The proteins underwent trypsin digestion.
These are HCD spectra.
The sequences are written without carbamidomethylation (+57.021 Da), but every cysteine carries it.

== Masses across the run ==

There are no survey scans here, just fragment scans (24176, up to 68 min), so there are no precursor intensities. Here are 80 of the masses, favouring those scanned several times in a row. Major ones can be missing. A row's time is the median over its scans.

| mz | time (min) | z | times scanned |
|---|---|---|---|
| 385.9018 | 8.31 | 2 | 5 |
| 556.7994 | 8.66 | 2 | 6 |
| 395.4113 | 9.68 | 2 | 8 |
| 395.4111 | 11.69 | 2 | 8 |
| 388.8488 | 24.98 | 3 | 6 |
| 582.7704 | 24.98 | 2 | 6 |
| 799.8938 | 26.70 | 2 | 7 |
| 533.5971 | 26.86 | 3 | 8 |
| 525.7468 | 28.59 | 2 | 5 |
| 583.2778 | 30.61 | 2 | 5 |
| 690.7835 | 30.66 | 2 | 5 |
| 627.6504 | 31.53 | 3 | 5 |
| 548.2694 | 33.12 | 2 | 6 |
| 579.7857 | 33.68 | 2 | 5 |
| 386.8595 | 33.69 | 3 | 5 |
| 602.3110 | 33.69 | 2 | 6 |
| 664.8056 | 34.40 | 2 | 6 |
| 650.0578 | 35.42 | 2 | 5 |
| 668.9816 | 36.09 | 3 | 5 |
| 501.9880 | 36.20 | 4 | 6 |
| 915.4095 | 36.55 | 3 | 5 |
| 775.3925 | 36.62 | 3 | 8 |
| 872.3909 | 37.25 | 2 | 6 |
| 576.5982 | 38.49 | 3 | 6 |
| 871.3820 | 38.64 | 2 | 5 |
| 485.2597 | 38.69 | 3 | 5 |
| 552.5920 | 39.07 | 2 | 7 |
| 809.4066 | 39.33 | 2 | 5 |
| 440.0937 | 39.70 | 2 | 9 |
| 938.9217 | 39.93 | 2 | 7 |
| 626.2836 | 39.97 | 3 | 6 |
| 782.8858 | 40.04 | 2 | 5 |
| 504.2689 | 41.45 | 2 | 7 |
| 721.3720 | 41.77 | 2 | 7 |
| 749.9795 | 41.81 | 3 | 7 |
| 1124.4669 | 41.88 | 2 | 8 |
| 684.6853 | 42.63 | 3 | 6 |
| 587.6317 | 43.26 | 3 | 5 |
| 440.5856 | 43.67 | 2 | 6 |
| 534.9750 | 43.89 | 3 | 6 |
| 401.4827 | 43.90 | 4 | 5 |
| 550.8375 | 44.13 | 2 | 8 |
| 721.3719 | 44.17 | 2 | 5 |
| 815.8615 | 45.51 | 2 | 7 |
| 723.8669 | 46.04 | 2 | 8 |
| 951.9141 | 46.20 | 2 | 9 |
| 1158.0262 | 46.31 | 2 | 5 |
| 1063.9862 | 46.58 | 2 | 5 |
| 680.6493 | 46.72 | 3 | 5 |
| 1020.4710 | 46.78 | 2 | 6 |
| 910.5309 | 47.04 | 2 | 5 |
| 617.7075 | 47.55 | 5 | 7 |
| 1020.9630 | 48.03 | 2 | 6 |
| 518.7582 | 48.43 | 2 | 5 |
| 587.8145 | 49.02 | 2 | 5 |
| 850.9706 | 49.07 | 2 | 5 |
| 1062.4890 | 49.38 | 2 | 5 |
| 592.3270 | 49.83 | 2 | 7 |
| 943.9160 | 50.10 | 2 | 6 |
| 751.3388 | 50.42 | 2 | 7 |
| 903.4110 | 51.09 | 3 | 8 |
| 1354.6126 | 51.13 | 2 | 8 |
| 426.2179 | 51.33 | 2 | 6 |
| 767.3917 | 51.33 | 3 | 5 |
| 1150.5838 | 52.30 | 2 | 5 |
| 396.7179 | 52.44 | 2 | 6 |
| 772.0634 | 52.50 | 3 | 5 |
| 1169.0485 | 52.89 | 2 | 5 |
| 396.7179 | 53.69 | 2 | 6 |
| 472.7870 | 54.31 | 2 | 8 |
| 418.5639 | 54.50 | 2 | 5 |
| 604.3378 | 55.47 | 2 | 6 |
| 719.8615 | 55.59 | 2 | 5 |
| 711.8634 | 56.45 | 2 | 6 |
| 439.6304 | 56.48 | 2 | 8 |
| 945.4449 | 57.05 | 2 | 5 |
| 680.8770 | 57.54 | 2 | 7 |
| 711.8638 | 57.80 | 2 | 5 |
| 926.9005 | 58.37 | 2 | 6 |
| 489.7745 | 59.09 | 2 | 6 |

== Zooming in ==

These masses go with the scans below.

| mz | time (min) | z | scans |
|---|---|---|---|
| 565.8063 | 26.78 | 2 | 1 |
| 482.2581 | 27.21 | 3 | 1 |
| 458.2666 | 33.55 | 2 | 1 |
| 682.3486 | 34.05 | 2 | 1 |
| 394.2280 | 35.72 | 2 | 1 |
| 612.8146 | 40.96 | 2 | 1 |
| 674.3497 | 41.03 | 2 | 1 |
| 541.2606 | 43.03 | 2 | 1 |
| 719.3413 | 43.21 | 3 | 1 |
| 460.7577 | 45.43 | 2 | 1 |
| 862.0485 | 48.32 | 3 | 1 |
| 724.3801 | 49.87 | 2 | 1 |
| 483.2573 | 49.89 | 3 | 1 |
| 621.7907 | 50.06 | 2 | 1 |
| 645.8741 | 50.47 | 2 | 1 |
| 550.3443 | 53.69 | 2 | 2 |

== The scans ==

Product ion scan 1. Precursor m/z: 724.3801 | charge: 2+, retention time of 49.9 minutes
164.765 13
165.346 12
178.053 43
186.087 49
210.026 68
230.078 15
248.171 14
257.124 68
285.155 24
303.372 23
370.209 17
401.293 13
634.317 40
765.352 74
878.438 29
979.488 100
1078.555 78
Best candidate: ANALVTIMGTEATR [99%]
Peaks accounted for: 186.087 = b2, 257.124 = b3, 370.209 = b4, 634.317 = y6, 765.352 = y7, 878.438 = y8, 979.488 = y9, 1078.555 = y10

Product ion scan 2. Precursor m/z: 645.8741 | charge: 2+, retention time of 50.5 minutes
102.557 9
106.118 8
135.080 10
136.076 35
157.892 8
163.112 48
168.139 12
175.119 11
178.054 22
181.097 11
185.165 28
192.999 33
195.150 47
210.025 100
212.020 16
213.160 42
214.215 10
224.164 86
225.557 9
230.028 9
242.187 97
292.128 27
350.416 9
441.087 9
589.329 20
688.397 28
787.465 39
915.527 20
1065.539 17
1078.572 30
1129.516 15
Best candidate: LVYQVVAETLR [99%]
Peaks accounted for: 136.076 = Y immonium, 175.119 = y1, 185.165 = a2, 195.150 = b2-H2O, 213.160 = b2, 589.329 = y5, 688.397 = y6, 787.465 = y7, 915.527 = y8

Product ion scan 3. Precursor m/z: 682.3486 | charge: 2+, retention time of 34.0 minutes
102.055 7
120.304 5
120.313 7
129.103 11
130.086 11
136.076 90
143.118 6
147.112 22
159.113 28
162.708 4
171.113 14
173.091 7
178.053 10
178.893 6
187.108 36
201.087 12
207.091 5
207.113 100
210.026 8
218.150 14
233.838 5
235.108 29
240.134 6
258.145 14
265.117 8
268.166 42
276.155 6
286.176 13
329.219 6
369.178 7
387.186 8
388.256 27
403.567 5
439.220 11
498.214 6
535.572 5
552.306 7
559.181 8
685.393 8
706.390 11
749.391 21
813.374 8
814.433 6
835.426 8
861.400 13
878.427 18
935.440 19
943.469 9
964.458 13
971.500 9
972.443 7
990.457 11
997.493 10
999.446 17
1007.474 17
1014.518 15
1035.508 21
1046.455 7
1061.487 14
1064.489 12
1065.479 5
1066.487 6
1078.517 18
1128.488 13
Best candidate: VSVAEEGM[Oxidation]R[Deamidated]GLAK [90%]
Peaks accounted for: 102.055 = E immonium, 129.103 = y1-H2O, 130.086 = y1-NH3, 147.112 = y1, 159.113 = a2, 187.108 = b2, 218.150 = y2, 240.134 = int. SVA-H2O, 258.145 = int. SVA, 268.166 = b3-H2O, 286.176 = b3, 387.186 = int. SVAE, 388.256 = y4, 685.393 = y7-CH4SO, 749.391 = y7, 861.400 = y8-NH3, 878.427 = y8, 990.457 = y9-NH3, 1007.474 = y9, 1014.518 = y10-CH4SO, 1061.487 = y10-NH3, 1078.517 = y10

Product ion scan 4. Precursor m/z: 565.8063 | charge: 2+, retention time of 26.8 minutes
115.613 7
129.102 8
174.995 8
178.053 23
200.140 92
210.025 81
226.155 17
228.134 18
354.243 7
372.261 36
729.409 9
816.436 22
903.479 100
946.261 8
Best candidate: NISSVEEPKK [90%]
Peaks accounted for: 129.102 = y1-H2O, 200.140 = a2, 226.155 = int. PK, 228.134 = b2, 372.261 = y3, 729.409 = y6, 816.436 = y7, 903.479 = y8

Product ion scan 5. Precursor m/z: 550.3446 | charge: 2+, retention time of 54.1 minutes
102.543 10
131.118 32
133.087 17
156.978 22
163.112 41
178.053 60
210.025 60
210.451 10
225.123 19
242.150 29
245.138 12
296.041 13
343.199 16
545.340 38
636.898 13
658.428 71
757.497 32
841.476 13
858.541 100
Best candidate: LQTVLGSLLR [85%]
Peaks accounted for: 225.123 = b2-NH3, 242.150 = b2, 343.199 = b3, 545.340 = y5, 658.428 = y6, 757.497 = y7, 858.541 = y8

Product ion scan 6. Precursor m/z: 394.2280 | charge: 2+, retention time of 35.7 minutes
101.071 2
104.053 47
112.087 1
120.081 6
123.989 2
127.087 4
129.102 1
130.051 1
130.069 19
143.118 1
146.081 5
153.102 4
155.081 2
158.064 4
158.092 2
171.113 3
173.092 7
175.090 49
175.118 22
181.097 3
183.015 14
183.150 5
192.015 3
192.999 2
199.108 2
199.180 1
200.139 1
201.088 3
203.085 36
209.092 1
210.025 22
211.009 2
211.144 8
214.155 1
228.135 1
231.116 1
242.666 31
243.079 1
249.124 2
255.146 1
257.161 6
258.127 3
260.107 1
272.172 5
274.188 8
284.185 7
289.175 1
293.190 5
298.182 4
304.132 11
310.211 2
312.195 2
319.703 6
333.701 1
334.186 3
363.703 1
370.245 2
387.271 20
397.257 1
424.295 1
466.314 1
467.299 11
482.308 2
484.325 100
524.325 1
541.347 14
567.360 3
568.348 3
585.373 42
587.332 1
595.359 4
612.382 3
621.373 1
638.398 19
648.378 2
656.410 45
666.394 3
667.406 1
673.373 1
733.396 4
Best candidate: MATPLVR [99%]
Peaks accounted for: 104.053 = M immonium, 112.087 = R-NH3 immonium, 155.081 = int. AT-H2O, 158.092 = y1-NH3, 171.113 = int. TP-CO, 173.092 = int. AT, 175.090 = a2, 175.118 = y1, 181.097 = int. TP-H2O, 183.150 = int. PL-CO, 199.108 = int. TP, 203.085 = b2, 211.144 = int. PL, 242.666 = y4²⁺, 257.161 = y2-NH3, 274.188 = y2, 284.185 = y5-H2O²⁺, 293.190 = y5²⁺, 304.132 = b3, 310.211 = int. PLV, 312.195 = int. TPL, 319.703 = y6-H2O²⁺, 370.245 = y3-NH3, 387.271 = y3, 466.314 = y4-H2O, 467.299 = y4-NH3, 484.325 = y4, 567.360 = y5-H2O, 568.348 = y5-NH3, 585.373 = y5, 638.398 = y6-H2O, 656.410 = y6

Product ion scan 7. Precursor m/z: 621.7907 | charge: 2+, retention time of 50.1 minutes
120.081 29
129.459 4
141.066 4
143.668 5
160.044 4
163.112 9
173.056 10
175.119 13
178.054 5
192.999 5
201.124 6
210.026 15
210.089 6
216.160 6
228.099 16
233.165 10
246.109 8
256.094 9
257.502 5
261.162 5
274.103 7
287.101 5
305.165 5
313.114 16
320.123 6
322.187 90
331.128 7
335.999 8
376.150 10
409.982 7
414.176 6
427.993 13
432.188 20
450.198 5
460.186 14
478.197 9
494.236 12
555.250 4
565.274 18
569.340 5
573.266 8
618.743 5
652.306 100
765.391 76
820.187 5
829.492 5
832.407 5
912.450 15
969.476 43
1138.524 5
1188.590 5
Best candidate: DGTGFISAGDFR [99%]
Peaks accounted for: 120.081 = F immonium, 173.056 = b2, 175.119 = y1, 201.124 = int. IS, 233.165 = int. FI-CO, 246.109 = a3, 256.094 = b3-H2O, 261.162 = int. FI, 274.103 = b3, 305.165 = y2-NH3, 313.114 = b4-H2O, 320.123 = int. GDF, 322.187 = y2, 331.128 = b4, 450.198 = a5, 460.186 = b5-H2O, 478.197 = b5, 494.236 = y4, 565.274 = y5, 573.266 = b6-H2O, 652.306 = y6, 765.391 = y7, 912.450 = y8, 969.476 = y9

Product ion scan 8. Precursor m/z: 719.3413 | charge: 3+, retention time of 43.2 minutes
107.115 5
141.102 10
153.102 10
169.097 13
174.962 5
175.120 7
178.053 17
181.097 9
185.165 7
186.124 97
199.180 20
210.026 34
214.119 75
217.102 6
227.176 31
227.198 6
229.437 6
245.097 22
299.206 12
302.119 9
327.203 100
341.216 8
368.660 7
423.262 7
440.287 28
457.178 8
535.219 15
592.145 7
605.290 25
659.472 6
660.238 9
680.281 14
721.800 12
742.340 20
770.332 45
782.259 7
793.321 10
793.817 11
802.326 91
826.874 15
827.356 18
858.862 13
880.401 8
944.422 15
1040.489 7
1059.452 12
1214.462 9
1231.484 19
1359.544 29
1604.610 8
Best candidate: NVLLLPM[Oxidation]GAGDDMAHSQNEK [99%]
Peaks accounted for: 186.124 = a2, 199.180 = int. LL-CO, 214.119 = b2, 227.176 = int. LL, 245.097 = int. PM[Oxidation], 299.206 = a3, 327.203 = b3, 423.262 = b4-NH3, 440.287 = b4, 605.290 = y5, 680.281 = y13²⁺, 742.340 = y6, 770.332 = y15-CH4SO²⁺, 793.321 = y15-H2O²⁺, 793.817 = y15-NH3²⁺, 802.326 = y15²⁺, 826.874 = y16-CH4SO²⁺, 858.862 = y16²⁺, 944.422 = y8, 1059.452 = y9, 1214.462 = y11-NH3, 1231.484 = y11, 1359.544 = y13

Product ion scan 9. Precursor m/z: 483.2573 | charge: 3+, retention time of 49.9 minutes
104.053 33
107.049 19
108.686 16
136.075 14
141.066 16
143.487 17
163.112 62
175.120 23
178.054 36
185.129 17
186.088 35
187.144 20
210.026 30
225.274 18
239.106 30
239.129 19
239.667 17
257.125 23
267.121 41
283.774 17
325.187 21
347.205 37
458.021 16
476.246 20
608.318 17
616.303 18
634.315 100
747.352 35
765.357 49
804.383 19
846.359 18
Same neutral mass as scan 1, at another charge and at about the same time. Recurring here: scan 1's b2, b3, y6 and y7.
Best candidate: ANALVTIMGTEATR [99%]
Peaks accounted for: 104.053 = M immonium, 175.120 = y1, 185.129 = int. AL, 186.088 = b2, 257.125 = b3, 347.205 = y3, 476.246 = y4, 616.303 = y6-H2O, 634.315 = y6, 747.352 = y7-H2O, 765.357 = y7

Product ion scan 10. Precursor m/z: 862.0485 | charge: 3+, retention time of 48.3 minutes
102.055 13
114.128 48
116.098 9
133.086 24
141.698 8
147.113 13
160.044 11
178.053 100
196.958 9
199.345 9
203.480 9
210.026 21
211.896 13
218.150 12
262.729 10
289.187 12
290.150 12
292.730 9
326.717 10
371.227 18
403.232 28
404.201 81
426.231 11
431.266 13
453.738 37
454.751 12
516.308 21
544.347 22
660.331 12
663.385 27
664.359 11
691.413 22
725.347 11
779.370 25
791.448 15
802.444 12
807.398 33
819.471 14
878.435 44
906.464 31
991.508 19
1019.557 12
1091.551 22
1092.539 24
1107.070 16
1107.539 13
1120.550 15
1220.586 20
Best candidate: unknown

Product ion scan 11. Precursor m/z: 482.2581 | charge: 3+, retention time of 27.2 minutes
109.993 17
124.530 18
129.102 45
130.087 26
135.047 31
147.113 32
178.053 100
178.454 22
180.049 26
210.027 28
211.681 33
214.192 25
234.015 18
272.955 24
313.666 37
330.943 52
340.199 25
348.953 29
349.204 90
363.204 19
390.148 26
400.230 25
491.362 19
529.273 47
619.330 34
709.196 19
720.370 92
Best candidate: RKDEPVTCQLAK [95%]
Peaks accounted for: 129.102 = y1-H2O, 130.087 = y1-NH3, 147.113 = y1, 313.666 = b5²⁺, 363.204 = b6²⁺, 400.230 = b3, 529.273 = b4, 720.370 = y6

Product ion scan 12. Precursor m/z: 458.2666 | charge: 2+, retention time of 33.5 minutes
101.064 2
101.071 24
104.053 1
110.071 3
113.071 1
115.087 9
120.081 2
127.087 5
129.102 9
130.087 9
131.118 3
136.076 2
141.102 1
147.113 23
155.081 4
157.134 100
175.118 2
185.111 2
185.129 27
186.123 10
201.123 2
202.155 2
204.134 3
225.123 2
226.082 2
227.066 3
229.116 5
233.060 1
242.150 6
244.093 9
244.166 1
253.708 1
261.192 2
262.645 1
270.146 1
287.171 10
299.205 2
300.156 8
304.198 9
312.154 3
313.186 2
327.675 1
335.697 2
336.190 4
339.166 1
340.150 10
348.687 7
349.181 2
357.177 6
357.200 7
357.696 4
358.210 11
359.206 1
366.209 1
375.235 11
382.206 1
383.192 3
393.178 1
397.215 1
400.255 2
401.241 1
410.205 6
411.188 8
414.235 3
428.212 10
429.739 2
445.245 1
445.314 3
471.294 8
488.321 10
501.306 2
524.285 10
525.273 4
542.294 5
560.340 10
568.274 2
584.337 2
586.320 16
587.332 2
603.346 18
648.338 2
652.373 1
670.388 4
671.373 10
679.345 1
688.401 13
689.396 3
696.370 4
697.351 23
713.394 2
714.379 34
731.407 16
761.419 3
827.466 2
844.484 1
Best candidate: ALQDLAR[Deamidated]K [90%]
Peaks accounted for: 101.071 = Q immonium, 129.102 = y1-H2O, 130.087 = y1-NH3, 147.113 = y1, 157.134 = a2, 185.129 = b2, 242.150 = int. LQ, 244.093 = int. QD, 287.171 = y2-NH3, 300.156 = int. DLA, 304.198 = y2, 313.186 = b3, 357.177 = int. LQD, 357.200 = y6-H2O²⁺, 357.696 = y6-NH3²⁺, 358.210 = y3-NH3, 366.209 = y6²⁺, 375.235 = y3, 410.205 = b4-H2O, 411.188 = b4-NH3, 414.235 = y7-NH3²⁺, 428.212 = b4, 471.294 = y4-NH3, 488.321 = y4, 586.320 = y5-NH3, 603.346 = y5, 713.394 = y6-H2O, 714.379 = y6-NH3, 731.407 = y6, 827.466 = y7-NH3, 844.484 = y7

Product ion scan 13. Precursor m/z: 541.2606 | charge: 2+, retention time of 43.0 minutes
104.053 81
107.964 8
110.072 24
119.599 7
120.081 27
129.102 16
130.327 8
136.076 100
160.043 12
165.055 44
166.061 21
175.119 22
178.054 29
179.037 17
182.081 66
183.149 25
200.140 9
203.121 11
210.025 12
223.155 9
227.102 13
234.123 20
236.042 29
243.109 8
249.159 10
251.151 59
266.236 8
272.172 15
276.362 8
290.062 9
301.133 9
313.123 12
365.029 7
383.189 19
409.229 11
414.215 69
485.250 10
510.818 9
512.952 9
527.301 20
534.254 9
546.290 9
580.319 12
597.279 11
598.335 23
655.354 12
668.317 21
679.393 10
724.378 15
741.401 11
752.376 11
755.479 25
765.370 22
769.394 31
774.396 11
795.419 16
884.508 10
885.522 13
Best candidate: IHYLAGNMY [99%]
Peaks accounted for: 104.053 = M immonium, 110.072 = H immonium, 136.076 = Y immonium, 182.081 = y1, 223.155 = a2, 243.109 = int. AGN, 251.151 = b2, 301.133 = int. HY, 313.123 = y2, 414.215 = b3, 485.250 = int. HYLA, 527.301 = b4, 580.319 = b5-H2O, 598.335 = b5, 655.354 = b6, 668.317 = y6, 752.376 = b7-NH3, 769.394 = b7

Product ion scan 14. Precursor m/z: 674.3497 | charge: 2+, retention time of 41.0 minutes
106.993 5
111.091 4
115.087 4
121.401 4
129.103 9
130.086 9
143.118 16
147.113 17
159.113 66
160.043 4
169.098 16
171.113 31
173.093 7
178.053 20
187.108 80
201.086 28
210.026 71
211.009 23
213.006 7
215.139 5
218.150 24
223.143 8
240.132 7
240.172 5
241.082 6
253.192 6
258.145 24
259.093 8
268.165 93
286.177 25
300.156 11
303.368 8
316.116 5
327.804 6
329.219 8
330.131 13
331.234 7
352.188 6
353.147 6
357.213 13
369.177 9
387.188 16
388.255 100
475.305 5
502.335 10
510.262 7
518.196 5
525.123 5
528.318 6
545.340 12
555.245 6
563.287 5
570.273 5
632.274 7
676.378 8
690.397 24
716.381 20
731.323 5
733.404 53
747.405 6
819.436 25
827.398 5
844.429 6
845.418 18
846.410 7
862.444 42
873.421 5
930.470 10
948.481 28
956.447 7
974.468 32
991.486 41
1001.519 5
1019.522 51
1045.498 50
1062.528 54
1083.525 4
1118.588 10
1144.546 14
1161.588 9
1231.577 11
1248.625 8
Compared with scan 3, the neutral mass is about 16.00 Da lighter. The peaks in common include scan 3's b2, b3, y1, y2 and y4. Moved by the same mass: scan 3's y7 to 733.404, y8 to 862.444, y9 to 991.486, y10 to 1062.528.
Best candidate: VSVAEEGMR[Deamidated]GLAK [90%]
Peaks accounted for: 129.103 = y1-H2O, 130.086 = y1-NH3, 143.118 = int. VA-CO, 147.113 = y1, 159.113 = a2, 169.098 = b2-H2O, 171.113 = int. VA, 173.093 = int. AE-CO, 187.108 = b2, 201.086 = int. AE, 218.150 = y2, 240.132 = int. SVA-H2O, 241.082 = int. EE-H2O, 258.145 = int. SVA, 259.093 = int. EE, 268.165 = b3-H2O, 286.177 = b3, 300.156 = int. VAE, 316.116 = int. EEG, 329.219 = a4, 330.131 = int. AEE, 331.234 = y3, 357.213 = b4, 387.188 = int. SVAE, 388.255 = y4, 528.318 = y5-NH3, 545.340 = y5, 676.378 = y6, 716.381 = y7-NH3, 733.404 = y7, 844.429 = y8-H2O, 845.418 = y8-NH3, 862.444 = y8, 974.468 = y9-NH3, 991.486 = y9, 1045.498 = y10-NH3, 1062.528 = y10, 1161.588 = y11, 1248.625 = y12

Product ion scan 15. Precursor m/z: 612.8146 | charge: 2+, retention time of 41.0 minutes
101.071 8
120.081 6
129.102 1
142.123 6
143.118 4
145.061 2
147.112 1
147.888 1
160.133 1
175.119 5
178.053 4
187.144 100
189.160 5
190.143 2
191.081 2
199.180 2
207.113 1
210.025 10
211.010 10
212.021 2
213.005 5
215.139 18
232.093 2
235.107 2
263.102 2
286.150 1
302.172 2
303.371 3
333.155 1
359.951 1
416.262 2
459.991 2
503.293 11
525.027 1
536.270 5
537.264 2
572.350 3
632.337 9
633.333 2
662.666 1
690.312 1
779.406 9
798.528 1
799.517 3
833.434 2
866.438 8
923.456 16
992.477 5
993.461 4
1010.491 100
Best candidate: TISGSFESLQR [99%]
Peaks accounted for: 101.071 = Q immonium, 120.081 = F immonium, 145.061 = int. SG, 175.119 = y1, 187.144 = a2, 207.113 = int. SF-CO, 215.139 = b2, 232.093 = int. SGS, 235.107 = int. SF, 286.150 = y2-NH3, 302.172 = b3, 416.262 = y3, 503.293 = y4, 632.337 = y5, 779.406 = y6, 866.438 = y7, 923.456 = y8, 992.477 = y9-H2O, 993.461 = y9-NH3, 1010.491 = y9

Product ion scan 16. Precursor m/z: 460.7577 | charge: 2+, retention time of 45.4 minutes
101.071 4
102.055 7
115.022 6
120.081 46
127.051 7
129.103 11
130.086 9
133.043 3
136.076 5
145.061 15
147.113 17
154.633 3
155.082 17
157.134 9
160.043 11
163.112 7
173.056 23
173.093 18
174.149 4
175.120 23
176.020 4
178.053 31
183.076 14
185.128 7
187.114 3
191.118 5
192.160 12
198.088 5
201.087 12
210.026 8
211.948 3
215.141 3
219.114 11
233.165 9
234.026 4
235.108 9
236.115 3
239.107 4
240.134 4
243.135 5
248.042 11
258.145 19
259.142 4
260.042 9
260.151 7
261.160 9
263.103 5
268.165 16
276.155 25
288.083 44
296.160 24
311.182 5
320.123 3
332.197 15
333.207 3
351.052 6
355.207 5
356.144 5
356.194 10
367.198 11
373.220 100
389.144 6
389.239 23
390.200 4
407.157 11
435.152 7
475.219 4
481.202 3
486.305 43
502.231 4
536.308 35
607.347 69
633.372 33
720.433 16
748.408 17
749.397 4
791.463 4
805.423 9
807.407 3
Best candidate: EAIAFLEK [99%]
Peaks accounted for: 102.055 = a1, 120.081 = F immonium, 129.103 = y1-H2O, 130.086 = y1-NH3, 147.113 = y1, 173.093 = a2, 183.076 = b2-H2O, 201.087 = b2, 258.145 = y2-H2O, 276.155 = y2, 296.160 = b3-H2O, 332.197 = int. IAF, 367.198 = b4-H2O, 389.239 = y3, 390.200 = int. FLE, 536.308 = y4, 607.347 = y5, 720.433 = y6, 791.463 = y7

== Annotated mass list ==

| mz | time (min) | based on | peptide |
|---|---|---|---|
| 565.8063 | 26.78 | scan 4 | NISSVEEPKK |
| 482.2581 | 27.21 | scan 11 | RKDEPVTCQLAK |
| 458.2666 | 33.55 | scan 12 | ALQDLAR[Deamidated]K |
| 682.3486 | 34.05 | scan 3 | VSVAEEGM[Oxidation]R[Deamidated]GLAK |
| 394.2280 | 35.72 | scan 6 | MATPLVR |
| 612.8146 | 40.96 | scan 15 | TISGSFESLQR |
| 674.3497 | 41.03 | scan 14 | VSVAEEGMR[Deamidated]GLAK |
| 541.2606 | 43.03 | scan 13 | IHYLAGNMY |
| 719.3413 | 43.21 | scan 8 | NVLLLPM[Oxidation]GAGDDMAHSQNEK |
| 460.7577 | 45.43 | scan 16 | EAIAFLEK |
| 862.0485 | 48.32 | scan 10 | no label |
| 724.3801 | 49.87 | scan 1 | ANALVTIMGTEATR |
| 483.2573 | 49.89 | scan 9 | ANALVTIMGTEATR |
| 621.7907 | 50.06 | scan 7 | DGTGFISAGDFR |
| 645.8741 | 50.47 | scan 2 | LVYQVVAETLR |
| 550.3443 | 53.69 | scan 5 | LQTVLGSLLR |